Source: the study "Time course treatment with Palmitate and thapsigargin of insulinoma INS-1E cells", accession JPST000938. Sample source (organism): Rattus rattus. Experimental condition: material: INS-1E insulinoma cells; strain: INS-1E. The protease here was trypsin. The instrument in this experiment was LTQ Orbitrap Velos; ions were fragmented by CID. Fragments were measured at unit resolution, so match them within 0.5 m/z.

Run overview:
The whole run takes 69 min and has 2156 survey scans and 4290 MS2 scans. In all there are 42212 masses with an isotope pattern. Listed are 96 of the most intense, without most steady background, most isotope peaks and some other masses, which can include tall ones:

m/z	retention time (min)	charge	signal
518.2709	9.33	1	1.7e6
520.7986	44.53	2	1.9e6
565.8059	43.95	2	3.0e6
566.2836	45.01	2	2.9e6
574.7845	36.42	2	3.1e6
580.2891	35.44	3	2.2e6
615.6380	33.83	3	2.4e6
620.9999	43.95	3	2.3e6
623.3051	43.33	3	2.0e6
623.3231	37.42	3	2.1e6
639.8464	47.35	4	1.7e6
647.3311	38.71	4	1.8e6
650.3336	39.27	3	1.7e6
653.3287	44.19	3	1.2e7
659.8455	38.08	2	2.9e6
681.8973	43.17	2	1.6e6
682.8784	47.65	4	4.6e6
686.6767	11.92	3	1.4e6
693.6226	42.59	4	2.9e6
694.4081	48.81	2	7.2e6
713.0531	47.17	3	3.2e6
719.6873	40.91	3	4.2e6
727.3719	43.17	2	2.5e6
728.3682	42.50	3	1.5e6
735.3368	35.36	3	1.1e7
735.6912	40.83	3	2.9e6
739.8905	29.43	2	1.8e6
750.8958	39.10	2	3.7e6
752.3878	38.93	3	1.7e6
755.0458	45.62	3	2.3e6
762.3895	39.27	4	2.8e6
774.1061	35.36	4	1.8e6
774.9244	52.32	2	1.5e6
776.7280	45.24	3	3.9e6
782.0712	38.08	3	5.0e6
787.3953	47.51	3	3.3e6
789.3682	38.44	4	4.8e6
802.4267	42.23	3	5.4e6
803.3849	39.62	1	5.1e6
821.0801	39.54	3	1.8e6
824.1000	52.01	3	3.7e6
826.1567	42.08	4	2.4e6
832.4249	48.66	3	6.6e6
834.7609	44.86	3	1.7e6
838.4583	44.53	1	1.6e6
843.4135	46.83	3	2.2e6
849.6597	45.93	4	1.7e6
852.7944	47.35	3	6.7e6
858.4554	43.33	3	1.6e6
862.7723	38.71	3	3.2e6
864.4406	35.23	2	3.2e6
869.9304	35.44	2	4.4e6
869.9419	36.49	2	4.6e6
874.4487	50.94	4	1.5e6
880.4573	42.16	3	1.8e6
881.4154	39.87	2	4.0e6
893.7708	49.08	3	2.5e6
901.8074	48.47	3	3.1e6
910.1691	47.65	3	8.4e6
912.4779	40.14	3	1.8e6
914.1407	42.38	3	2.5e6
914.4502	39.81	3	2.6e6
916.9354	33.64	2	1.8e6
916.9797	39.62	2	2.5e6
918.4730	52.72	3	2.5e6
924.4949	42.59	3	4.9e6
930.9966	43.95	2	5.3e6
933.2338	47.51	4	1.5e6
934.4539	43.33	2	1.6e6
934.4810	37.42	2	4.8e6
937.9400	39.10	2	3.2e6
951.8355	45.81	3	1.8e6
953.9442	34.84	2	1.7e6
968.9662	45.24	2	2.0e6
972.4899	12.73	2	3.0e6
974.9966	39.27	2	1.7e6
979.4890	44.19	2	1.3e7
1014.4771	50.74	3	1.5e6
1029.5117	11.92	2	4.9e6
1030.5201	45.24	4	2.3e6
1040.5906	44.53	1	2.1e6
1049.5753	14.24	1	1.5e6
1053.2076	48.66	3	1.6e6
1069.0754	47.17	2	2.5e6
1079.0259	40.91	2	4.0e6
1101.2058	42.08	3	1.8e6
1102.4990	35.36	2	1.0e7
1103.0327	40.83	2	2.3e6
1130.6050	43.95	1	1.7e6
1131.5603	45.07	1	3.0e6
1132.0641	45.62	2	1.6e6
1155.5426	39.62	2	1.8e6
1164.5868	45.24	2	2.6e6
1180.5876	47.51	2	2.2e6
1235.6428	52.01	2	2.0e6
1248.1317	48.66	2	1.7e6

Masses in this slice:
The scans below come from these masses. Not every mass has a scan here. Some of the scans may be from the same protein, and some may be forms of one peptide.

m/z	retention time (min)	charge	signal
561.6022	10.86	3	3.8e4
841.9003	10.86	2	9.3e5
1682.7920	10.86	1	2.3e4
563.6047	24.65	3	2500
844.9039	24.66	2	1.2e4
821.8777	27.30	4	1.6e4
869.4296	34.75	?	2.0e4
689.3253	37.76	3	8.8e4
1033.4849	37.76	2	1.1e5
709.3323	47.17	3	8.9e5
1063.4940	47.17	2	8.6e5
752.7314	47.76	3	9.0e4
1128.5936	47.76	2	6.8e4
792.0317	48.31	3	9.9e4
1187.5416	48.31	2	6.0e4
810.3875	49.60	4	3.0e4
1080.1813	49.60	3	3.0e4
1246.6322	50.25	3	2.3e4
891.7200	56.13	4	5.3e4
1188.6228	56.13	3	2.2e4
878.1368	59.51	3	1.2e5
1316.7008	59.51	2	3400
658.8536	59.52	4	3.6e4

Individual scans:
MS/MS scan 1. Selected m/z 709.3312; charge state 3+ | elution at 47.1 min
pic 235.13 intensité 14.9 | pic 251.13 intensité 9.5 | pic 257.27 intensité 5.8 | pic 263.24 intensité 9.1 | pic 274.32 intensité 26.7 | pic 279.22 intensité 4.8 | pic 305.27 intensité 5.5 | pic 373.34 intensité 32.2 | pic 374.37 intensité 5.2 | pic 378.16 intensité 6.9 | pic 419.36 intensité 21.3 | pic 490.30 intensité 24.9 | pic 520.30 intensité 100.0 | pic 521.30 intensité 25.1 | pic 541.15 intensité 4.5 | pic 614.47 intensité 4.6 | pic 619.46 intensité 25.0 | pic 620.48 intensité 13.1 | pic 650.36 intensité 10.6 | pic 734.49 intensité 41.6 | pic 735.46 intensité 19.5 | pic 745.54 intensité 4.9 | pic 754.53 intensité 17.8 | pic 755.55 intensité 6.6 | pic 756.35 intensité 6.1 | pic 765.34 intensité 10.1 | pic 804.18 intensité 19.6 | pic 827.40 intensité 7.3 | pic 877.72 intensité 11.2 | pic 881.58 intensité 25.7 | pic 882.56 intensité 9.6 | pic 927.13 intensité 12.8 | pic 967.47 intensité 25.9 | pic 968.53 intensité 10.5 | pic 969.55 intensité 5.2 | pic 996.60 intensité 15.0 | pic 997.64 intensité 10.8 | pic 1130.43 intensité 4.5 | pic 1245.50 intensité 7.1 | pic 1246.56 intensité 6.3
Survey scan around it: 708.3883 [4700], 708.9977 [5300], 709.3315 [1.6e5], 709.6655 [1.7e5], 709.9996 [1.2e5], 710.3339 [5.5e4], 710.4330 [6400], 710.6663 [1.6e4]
Matches:
- [+304.2054]-NAC[+57.0215]DSDYDFDVFVVR | confident, 99%
Protein: NADH dehydrogenase [ubiquinone] flavoprotein 1, mitochondrial (Ndufv1, A0A8I6ALF5, Rattus norvegicus)
Annotation: 257.27 [y2-NH3], 274.32 [y2], 373.34 [y3], 374.37 [y3 iso1], 419.36 [b1], 520.30 [y4], 521.30 [y4 iso1], 614.47 [b8-H2O^2], 619.46 [y5], 620.48 [y5 iso1], 650.36 [b3], 734.49 [y6], 735.46 [y6 iso1], 745.54 [b10-H2O^2], 754.53 [b10^2], 765.34 [b4], 804.18 [b11^2], 877.72 [b12^2], 881.58 [y7], 882.56 [y7 iso1], 927.13 [b13^2], 967.47 [b6], 968.53 [b6 iso1], 996.60 [y8], 997.64 [y8 iso1], 1130.43 [b7], 1245.50 [b8], 1246.56 [b8 iso1]

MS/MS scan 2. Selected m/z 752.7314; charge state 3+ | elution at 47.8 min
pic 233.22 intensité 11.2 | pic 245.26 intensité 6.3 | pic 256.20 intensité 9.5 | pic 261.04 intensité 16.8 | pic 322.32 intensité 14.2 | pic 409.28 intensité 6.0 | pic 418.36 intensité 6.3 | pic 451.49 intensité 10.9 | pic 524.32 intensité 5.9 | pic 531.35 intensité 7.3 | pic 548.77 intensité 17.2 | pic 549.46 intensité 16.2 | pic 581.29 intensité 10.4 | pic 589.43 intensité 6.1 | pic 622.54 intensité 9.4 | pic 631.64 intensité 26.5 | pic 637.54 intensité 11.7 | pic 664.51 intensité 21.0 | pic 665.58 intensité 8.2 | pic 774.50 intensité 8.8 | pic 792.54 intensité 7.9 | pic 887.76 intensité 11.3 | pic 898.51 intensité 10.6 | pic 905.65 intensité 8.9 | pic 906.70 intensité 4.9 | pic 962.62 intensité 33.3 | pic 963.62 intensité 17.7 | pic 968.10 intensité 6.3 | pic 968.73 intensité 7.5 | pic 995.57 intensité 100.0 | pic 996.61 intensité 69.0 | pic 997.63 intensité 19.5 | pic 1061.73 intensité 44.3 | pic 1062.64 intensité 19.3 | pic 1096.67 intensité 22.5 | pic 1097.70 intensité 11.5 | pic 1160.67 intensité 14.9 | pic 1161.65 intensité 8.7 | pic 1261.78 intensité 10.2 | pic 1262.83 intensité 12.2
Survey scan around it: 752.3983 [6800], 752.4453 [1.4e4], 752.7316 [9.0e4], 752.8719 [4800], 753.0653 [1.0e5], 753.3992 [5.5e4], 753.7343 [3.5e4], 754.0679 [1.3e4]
Matches:
- [+304.2054]-LDDGSIGVVTPYADQVFR | confident, 99%
Protein: Helicase with zinc finger (Helz, A0A8I6AMR5, Rattus norvegicus)
Annotation: 322.32 [y2], 418.36 [b1], 548.77 [y9^2], 549.46 [y4], 581.29 [b9^2], 589.43 [y10-H2O^2], 622.54 [b10-H2O^2], 631.64 [b10^2], 664.51 [y5], 665.58 [y5 iso1], 774.50 [b5-H2O], 792.54 [b5], 898.51 [y7], 905.65 [b6], 906.70 [b6 iso1], 962.62 [b7], 963.62 [b7 iso1], 968.10 [b16^2], 995.57 [y8], 996.61 [y8 iso1], 1061.73 [b8], 1062.64 [b8 iso1], 1096.67 [y9], 1097.70 [y9 iso1], 1160.67 [b9], 1161.65 [b9 iso1], 1261.78 [b10]

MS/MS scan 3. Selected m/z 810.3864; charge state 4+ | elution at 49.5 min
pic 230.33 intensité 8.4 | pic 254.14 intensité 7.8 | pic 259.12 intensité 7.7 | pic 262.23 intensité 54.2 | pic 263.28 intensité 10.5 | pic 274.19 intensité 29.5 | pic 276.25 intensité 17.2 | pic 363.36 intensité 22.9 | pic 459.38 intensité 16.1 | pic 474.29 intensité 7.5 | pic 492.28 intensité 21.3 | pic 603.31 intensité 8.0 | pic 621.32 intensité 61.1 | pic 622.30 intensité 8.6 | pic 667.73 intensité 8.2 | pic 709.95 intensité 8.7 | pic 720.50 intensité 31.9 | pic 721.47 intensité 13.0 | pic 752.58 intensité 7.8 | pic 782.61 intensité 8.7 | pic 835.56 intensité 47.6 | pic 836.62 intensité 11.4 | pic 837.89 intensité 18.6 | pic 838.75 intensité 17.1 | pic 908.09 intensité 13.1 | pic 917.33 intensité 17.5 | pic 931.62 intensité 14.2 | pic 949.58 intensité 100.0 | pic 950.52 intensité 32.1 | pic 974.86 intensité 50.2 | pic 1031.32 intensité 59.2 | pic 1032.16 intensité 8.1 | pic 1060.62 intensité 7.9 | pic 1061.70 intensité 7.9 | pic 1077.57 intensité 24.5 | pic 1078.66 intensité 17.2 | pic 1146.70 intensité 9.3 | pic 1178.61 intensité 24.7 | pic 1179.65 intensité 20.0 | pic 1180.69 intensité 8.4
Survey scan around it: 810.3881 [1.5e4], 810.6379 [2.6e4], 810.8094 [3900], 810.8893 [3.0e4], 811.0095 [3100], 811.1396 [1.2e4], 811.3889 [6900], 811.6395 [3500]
Matches:
- [+304.2054]-VTAEDFVHDVEQSADITQNDVEETSR | probable, 90%
Protein: Zinc finger protein 462 (Zfp462, A0ABK0LIX2, Rattus norvegicus)
Annotation: 262.23 [y2], 363.36 [y3], 474.29 [y4-H2O], 492.28 [y4], 603.31 [y5-H2O], 621.32 [y5], 622.30 [y5 iso1], 720.50 [y6], 721.47 [y6 iso1], 835.56 [y7], 836.62 [y7 iso1], 837.89 [b12^2 or y15-H2O^2], 908.09 [b14-H2O^2], 917.33 [b14^2], 931.62 [y8-H2O], 949.58 [y8], 950.52 [y8 iso1], 974.86 [b15^2], 1031.32 [b16^2], 1060.62 [y9-NH3], 1077.57 [y9], 1078.66 [y9 iso1], 1178.61 [y10], 1179.65 [y10 iso1]

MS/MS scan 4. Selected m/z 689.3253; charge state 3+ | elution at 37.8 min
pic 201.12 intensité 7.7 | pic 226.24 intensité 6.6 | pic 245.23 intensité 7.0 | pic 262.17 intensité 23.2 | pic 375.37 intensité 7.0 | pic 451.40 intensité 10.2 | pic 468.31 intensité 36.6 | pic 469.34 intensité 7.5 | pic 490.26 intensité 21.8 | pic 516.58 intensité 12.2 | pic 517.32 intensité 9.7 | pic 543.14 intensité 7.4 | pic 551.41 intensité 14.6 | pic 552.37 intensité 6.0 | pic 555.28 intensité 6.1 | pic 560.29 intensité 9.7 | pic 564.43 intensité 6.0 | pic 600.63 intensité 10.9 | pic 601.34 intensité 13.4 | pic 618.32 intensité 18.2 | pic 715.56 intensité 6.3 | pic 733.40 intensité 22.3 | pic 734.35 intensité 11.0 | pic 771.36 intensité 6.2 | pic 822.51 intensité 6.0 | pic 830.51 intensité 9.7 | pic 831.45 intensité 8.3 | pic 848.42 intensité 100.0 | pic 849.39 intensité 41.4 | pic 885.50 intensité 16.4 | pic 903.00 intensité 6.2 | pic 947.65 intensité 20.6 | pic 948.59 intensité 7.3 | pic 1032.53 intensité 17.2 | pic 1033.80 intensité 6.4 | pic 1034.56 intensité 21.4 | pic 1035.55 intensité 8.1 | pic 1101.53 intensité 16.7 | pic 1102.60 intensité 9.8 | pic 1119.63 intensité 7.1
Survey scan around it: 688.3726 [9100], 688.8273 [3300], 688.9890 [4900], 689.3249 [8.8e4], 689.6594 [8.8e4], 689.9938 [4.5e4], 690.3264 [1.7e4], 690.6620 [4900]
Matches:
- [+304.2054]-YSESNFSVDDQDLSR | confident, 99%
Protein: ARFGEF family member 3 (Arfgef3, A0A8I5ZMK5, Rattus norvegicus)
Annotation: 245.23 [y2-NH3], 262.17 [y2], 375.37 [y3], 468.31 [b1], 469.34 [b1 iso1], 490.26 [y4], 551.41 [b7-H2O^2], 555.28 [b2], 560.29 [b7^2], 618.32 [y5], 733.40 [y6], 734.35 [y6 iso1], 771.36 [b4], 848.42 [y7], 849.39 [y7 iso1], 885.50 [b5], 903.00 [b13^2], 1032.53 [b6], 1034.56 [y9], 1035.55 [y9 iso1], 1101.53 [b7-H2O], 1102.60 [b7-H2O iso1], 1119.63 [b7]

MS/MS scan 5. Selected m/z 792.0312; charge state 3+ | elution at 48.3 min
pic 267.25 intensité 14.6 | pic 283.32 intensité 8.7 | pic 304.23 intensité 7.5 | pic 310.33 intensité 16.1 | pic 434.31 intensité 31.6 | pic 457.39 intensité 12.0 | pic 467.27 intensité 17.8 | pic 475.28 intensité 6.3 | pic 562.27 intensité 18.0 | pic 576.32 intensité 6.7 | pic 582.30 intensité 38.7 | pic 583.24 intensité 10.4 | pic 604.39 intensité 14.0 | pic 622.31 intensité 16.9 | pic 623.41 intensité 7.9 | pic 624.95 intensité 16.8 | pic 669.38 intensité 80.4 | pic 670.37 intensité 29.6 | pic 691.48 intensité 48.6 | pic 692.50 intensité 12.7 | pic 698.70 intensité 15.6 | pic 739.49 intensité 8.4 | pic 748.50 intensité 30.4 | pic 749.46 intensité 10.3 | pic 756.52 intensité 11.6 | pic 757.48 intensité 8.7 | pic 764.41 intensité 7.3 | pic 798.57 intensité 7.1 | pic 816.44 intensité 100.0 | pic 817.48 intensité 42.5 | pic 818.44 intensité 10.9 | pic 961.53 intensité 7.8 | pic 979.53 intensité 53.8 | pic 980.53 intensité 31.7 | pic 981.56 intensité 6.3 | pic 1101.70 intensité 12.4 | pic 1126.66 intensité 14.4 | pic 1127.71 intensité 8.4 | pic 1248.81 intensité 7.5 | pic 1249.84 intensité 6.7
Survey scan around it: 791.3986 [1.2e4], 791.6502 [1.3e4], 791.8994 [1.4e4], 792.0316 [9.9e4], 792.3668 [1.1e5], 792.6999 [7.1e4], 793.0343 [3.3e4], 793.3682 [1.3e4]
Matches:
- [+304.2054]-EQETPPDFFYFSDYER | confident, 99%
Protein: FAM20C (Fam20c, B1WBN7, Rattus norvegicus)
Annotation: 304.23 [y2], 434.31 [b1], 467.27 [y3], 562.27 [b2], 582.30 [y4], 583.24 [y4 iso1], 624.95 [b8^2], 669.38 [y5], 670.37 [y5 iso1], 691.48 [b3], 692.50 [b3 iso1], 698.70 [b9^2], 764.41 [a4], 798.57 [y6-H2O], 816.44 [y6], 817.48 [y6 iso1], 961.53 [y7-H2O], 979.53 [y7], 980.53 [y7 iso1], 1101.70 [b7], 1126.66 [y8], 1127.71 [y8 iso1], 1248.81 [b8], 1249.84 [b8 iso1]

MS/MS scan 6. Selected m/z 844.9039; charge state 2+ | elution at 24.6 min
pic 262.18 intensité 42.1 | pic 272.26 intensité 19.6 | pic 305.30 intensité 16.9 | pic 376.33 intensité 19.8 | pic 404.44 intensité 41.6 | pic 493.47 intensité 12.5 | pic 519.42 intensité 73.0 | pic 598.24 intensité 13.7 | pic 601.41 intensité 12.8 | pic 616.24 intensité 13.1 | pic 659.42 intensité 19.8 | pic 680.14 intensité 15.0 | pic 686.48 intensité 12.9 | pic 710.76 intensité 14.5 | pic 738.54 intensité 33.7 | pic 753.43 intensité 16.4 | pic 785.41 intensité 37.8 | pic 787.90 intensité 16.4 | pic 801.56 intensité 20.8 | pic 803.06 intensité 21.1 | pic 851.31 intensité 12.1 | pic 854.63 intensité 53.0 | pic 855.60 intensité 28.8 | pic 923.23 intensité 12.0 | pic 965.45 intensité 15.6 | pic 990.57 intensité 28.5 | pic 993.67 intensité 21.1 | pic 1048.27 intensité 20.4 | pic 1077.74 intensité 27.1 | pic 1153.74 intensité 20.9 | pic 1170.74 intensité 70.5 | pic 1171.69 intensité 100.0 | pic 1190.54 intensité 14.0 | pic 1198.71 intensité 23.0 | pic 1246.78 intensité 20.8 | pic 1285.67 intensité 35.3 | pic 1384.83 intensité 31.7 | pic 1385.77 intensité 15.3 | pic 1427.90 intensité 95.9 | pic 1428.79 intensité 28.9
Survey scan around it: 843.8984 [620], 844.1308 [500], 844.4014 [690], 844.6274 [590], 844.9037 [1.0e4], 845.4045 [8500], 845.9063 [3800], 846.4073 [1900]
Matches:
- [+304.2054]-VDSNDSLYGGDSR | probable, 90%
Protein: VPS35 endosomal protein-sorting factor-like (Vps35l, Q5XI83, Rattus norvegicus)
Annotation: 262.18 [y2], 376.33 [a1], 404.44 [b1], 519.42 [b2], 854.63 [y8], 855.60 [y8 iso1], 1153.74 [y11-NH3], 1170.74 [y11], 1198.71 [b8], 1285.67 [y12], 1427.90 [b11], 1428.79 [b11 iso1]

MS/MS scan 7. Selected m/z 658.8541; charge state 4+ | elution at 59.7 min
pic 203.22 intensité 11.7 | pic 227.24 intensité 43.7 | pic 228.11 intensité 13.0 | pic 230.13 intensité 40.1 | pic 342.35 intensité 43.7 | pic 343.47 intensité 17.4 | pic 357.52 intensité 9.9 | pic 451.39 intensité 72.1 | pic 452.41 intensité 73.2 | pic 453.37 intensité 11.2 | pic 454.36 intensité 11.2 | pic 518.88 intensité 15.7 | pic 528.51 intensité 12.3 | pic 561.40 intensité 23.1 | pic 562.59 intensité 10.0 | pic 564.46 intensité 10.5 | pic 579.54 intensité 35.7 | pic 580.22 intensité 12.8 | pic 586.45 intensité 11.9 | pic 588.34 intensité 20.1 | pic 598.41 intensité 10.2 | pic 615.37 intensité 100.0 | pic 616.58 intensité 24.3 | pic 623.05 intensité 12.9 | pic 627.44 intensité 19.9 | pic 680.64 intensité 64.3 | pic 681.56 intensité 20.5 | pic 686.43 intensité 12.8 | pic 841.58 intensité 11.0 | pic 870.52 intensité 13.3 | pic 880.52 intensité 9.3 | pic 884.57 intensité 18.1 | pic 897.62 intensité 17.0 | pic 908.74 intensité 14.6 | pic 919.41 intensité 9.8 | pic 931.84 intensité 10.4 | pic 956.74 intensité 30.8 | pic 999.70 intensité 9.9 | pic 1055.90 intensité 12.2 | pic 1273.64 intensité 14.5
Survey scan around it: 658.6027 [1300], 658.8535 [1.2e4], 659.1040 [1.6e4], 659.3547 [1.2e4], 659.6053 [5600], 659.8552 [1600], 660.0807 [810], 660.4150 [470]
Matches:
- [+304.2054]-FYPEDVADELIQDITQK[+304.2054] | confident, 99%
Protein: Ezrin (Ezr, P31977, Rattus norvegicus)
Annotation: 451.39 [y1], 452.41 [b1], 453.37 [b1 iso1], 518.88 [y6^2], 528.51 [b6^2], 561.40 [y2-H2O], 562.59 [y2-H2O iso1], 579.54 [y2], 615.37 [b2], 623.05 [y8-H2O^2], 680.64 [y3], 681.56 [y3 iso1], 841.58 [b4], 908.74 [y5], 956.74 [b5], 1055.90 [b6]

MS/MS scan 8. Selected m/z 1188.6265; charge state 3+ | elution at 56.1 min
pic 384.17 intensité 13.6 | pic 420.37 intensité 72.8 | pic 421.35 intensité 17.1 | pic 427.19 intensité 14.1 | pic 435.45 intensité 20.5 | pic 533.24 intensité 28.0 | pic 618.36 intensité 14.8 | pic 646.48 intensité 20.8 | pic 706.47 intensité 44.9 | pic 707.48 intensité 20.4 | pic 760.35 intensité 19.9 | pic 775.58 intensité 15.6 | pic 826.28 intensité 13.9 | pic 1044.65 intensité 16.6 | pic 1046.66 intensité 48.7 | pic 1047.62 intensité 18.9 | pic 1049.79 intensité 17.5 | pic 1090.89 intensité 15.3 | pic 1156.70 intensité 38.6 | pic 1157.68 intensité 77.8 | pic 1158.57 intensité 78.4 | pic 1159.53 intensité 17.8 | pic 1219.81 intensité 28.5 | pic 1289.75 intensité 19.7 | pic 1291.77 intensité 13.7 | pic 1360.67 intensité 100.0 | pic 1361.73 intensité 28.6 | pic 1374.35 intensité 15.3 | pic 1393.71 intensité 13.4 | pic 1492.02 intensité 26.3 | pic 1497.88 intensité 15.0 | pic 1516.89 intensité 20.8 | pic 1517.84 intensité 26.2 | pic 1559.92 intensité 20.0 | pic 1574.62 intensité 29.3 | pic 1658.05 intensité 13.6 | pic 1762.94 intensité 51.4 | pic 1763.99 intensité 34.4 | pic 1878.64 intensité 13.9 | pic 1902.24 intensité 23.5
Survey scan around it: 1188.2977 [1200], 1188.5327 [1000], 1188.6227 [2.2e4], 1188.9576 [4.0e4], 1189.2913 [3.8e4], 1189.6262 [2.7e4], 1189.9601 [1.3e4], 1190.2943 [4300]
Matches:
- [+304.2054]-DLLLFLAERLPTDASEDADQPAGDSAIFLR | probable, 90%
Protein: Coiled-coil domain-containing protein 22 (Ccdc22, P86182, Rattus norvegicus)
Annotation: 420.37 [b1], 421.35 [b1 iso1], 435.45 [y3], 646.48 [b3], 706.47 [y6], 707.48 [y6 iso1], 1046.66 [y10], 1047.62 [y10 iso1], 1090.89 [b7], 1156.70 [y11-H2O], 1157.68 [y11-NH3], 1219.81 [b8], 1289.75 [y12], 1360.67 [y13], 1361.73 [y13 iso1], 1762.94 [y17], 1763.99 [y17 iso1]

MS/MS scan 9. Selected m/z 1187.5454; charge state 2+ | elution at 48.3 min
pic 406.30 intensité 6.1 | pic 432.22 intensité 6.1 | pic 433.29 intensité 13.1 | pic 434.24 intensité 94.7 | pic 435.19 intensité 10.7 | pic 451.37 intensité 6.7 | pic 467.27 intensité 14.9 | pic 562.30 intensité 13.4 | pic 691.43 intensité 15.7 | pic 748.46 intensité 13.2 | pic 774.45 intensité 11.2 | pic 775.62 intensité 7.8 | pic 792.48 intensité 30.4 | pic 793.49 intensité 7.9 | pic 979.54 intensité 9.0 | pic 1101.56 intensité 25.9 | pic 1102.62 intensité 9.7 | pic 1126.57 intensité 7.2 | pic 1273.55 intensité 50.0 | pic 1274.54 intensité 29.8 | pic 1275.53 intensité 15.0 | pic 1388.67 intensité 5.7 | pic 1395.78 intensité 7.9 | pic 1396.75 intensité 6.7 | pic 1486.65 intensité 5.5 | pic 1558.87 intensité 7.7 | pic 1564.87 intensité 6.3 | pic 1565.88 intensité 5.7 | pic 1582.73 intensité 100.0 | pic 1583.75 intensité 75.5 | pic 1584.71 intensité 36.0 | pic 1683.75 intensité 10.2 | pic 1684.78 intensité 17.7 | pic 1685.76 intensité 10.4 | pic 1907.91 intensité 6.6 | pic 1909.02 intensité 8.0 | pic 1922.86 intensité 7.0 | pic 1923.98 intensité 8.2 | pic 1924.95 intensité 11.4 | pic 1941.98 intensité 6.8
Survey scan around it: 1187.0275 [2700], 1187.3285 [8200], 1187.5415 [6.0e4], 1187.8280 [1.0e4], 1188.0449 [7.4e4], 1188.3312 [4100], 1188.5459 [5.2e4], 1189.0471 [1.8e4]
Same neutral mass as scan 5, at another charge and at about the same time. Shared peaks include scan 5's b1, b2, b3, b7, y3, y7 and y8.
Matches:
- [+304.2054]-EQETPPDFFYFSDYER | confident, 99%
Protein: FAM20C (Fam20c, B1WBN7, Rattus norvegicus)
Annotation: 406.30 [a1], 434.24 [b1], 435.19 [b1 iso1], 467.27 [y3], 562.30 [b2], 691.43 [b3], 774.45 [b4-H2O], 792.48 [b4], 793.49 [b4 iso1], 979.54 [y7], 1101.56 [b7], 1102.62 [b7 iso1], 1126.57 [y8], 1273.55 [y9], 1274.54 [y9 iso1], 1388.67 [y10], 1395.78 [b9], 1396.75 [b9 iso1], 1558.87 [b10], 1564.87 [y12-H2O], 1565.88 [y12-H2O iso1], 1582.73 [y12], 1583.75 [y12 iso1], 1683.75 [y13], 1907.91 [b13], 1909.02 [b13 iso1], 1922.86 [y15-H2O], 1923.98 [y15-H2O iso1]

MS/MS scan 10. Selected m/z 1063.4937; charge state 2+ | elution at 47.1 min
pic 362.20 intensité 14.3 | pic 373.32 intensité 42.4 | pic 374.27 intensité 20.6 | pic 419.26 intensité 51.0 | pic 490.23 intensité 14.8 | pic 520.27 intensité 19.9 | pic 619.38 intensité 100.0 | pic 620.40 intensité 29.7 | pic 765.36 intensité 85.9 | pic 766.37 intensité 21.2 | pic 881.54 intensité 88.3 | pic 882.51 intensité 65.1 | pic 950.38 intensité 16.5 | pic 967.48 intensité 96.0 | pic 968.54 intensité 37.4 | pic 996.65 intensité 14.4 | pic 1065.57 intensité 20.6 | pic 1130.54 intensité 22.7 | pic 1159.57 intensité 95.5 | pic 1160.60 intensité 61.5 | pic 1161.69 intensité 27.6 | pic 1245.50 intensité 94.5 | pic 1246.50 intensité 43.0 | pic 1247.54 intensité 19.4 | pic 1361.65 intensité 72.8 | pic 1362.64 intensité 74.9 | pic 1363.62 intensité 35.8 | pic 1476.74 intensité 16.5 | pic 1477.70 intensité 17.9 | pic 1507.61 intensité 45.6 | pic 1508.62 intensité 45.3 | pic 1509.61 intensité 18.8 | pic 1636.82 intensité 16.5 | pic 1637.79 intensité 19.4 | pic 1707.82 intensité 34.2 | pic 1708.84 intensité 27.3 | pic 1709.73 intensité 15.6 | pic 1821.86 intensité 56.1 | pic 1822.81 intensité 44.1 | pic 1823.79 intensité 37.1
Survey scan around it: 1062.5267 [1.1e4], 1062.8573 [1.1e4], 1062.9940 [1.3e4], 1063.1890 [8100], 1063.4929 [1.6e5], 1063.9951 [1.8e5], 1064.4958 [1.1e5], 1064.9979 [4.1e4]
Same neutral mass as scan 1, in a different charge state and at about the same time. The peaks in common include that scan's b6, b7, b8, y3, y4, y5, y7 and y8.
Matches:
- [+304.2054]-NAC[+57.0215]DSDYDFDVFVVR | confident, 99%
Protein: NADH dehydrogenase [ubiquinone] flavoprotein 1, mitochondrial (Ndufv1, A0A8I6ALF5, Rattus norvegicus)
Annotation: 373.32 [y3], 419.26 [b1], 490.23 [b2], 520.27 [y4], 619.38 [y5], 620.40 [y5 iso1], 765.36 [b4], 766.37 [b4 iso1], 881.54 [y7], 950.38 [b6-NH3], 967.48 [b6], 968.54 [b6 iso1], 996.65 [y8], 1130.54 [b7], 1159.57 [y9], 1160.60 [y9 iso1], 1245.50 [b8], 1246.50 [b8 iso1], 1361.65 [y11], 1362.64 [y11 iso1], 1476.74 [y12], 1477.70 [y12 iso1], 1507.61 [b10], 1508.62 [b10 iso1], 1636.82 [y13], 1637.79 [y13 iso1], 1707.82 [y14], 1708.84 [y14 iso1]

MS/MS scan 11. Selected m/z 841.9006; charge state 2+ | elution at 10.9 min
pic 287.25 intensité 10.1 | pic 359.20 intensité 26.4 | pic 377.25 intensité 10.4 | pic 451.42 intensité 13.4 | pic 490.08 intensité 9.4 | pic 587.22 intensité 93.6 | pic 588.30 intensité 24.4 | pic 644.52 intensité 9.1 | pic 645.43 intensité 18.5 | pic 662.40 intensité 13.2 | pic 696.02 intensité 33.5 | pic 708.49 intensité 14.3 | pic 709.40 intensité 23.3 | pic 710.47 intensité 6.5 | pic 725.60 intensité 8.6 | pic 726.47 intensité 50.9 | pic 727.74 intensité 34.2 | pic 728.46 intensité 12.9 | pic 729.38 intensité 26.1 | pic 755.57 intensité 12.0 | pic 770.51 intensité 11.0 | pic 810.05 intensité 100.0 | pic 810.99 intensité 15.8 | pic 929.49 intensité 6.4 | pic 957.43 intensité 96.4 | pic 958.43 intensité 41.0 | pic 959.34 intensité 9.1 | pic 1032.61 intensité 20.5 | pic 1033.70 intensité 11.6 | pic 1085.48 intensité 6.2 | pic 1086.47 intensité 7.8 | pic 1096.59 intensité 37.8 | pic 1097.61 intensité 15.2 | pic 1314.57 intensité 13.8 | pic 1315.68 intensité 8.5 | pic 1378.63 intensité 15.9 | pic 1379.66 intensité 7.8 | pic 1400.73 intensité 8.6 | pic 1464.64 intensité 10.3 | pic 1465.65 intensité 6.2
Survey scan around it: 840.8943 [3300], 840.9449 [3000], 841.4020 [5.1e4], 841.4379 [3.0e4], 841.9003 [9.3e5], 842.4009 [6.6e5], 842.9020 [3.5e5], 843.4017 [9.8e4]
Matches:
- [+42.0106]-ADSRDPASDQM[+15.9949]K[+304.2054] | confident, 99%
Protein: Catalase (Cat, P04762, Rattus norvegicus)
Annotation: 451.42 [y1], 587.22 [b5], 588.30 [b5 iso1], 708.49 [y3-H2O], 709.40 [y3-NH3], 710.47 [y3-NH3 iso1], 726.47 [y3], 727.74 [y10^2], 929.49 [a9], 957.43 [b9], 958.43 [b9 iso1], 1085.48 [b10], 1096.59 [y7], 1097.61 [y7 iso1]

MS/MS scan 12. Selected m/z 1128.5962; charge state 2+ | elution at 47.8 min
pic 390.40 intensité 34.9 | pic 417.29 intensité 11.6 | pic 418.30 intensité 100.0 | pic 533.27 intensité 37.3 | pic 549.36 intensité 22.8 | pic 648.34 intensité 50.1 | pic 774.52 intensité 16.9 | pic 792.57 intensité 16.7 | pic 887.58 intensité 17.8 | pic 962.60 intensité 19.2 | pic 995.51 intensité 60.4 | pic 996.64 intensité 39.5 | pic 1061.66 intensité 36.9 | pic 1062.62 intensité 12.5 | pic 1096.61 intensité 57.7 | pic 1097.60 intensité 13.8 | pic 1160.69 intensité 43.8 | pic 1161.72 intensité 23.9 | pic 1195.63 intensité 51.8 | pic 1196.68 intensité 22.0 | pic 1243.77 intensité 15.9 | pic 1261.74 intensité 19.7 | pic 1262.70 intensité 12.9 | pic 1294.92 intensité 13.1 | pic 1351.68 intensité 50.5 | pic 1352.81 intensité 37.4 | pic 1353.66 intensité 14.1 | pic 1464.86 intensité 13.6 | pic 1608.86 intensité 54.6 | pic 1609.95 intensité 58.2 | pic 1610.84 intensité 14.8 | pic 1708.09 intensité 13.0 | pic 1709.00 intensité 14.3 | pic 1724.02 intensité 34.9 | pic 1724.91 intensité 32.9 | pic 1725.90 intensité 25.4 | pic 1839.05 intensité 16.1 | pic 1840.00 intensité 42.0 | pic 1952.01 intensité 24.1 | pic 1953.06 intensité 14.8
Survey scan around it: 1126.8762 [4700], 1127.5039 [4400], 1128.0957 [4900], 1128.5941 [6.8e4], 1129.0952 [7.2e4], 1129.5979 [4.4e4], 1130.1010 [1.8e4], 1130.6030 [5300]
The same neutral mass as scan 2, in a different charge state and at about the same time. The peaks in common include that scan's b5, b7, b8, b9, b10, y4, y8 and y9.
Matches:
- [+304.2054]-LDDGSIGVVTPYADQVFR | confident, 99%
Protein: Helicase with zinc finger (Helz, A0A8I6AMR5, Rattus norvegicus)
Annotation: 390.40 [a1], 418.30 [b1], 533.27 [b2], 549.36 [y4], 648.34 [b3], 774.52 [b5-H2O], 792.57 [b5], 887.58 [b6-H2O], 962.60 [b7], 995.51 [y8], 996.64 [y8 iso1], 1061.66 [b8], 1062.62 [b8 iso1], 1096.61 [y9], 1097.60 [y9 iso1], 1160.69 [b9], 1161.72 [b9 iso1], 1195.63 [y10], 1196.68 [y10 iso1], 1243.77 [b10-H2O], 1261.74 [b10], 1262.70 [b10 iso1], 1351.68 [y12], 1352.81 [y12 iso1], 1464.86 [y13], 1608.86 [y15], 1609.95 [y15 iso1], 1708.09 [b14], 1709.00 [b14 iso1], 1724.02 [y16], 1724.91 [y16 iso1], 1839.05 [y17]

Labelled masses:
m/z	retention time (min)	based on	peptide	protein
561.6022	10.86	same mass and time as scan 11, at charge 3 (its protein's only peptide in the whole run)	[+42.0106]-ADSRDPASDQM[+15.9949]K[+304.2054]	Cat (rests on one peptide)
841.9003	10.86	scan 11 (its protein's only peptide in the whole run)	[+42.0106]-ADSRDPASDQM[+15.9949]K[+304.2054]	Cat (rests on one peptide)
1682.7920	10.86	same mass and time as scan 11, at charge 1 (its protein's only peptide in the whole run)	[+42.0106]-ADSRDPASDQM[+15.9949]K[+304.2054]	Cat (rests on one peptide)
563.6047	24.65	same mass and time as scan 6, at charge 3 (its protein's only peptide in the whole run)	[+304.2054]-VDSNDSLYGGDSR	Vps35l (rests on one peptide)
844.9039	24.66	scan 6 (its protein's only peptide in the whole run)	[+304.2054]-VDSNDSLYGGDSR	Vps35l (rests on one peptide)
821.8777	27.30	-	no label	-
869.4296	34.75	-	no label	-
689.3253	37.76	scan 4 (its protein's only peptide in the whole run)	[+304.2054]-YSESNFSVDDQDLSR	Arfgef3 (rests on one peptide)
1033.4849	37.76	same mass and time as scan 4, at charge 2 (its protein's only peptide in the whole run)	[+304.2054]-YSESNFSVDDQDLSR	Arfgef3 (rests on one peptide)
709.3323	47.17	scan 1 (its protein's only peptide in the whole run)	[+304.2054]-NAC[+57.0215]DSDYDFDVFVVR	Ndufv1 (rests on one peptide)
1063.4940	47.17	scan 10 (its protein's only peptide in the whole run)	[+304.2054]-NAC[+57.0215]DSDYDFDVFVVR	Ndufv1 (rests on one peptide)
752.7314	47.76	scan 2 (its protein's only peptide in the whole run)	[+304.2054]-LDDGSIGVVTPYADQVFR	Helz (rests on one peptide)
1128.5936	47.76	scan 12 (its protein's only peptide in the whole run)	[+304.2054]-LDDGSIGVVTPYADQVFR	Helz (rests on one peptide)
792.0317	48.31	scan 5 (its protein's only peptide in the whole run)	[+304.2054]-EQETPPDFFYFSDYER	Fam20c (rests on one peptide)
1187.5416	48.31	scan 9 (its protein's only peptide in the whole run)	[+304.2054]-EQETPPDFFYFSDYER	Fam20c (rests on one peptide)
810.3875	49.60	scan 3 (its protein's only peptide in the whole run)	[+304.2054]-VTAEDFVHDVEQSADITQNDVEETSR	Zfp462 (rests on one peptide)
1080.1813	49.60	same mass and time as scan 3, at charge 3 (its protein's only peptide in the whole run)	[+304.2054]-VTAEDFVHDVEQSADITQNDVEETSR	Zfp462 (rests on one peptide)
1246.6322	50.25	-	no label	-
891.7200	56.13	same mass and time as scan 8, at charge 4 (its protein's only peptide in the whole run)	[+304.2054]-DLLLFLAERLPTDASEDADQPAGDSAIFLR	Ccdc22 (rests on one peptide)
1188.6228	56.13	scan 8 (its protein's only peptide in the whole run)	[+304.2054]-DLLLFLAERLPTDASEDADQPAGDSAIFLR	Ccdc22 (rests on one peptide)
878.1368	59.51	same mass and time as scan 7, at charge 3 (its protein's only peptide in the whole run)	[+304.2054]-FYPEDVADELIQDITQK[+304.2054]	Ezr (rests on one peptide)
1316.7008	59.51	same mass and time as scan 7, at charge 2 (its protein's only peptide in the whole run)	[+304.2054]-FYPEDVADELIQDITQK[+304.2054]	Ezr (rests on one peptide)
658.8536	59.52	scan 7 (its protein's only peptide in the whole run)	[+304.2054]-FYPEDVADELIQDITQK[+304.2054]	Ezr (rests on one peptide)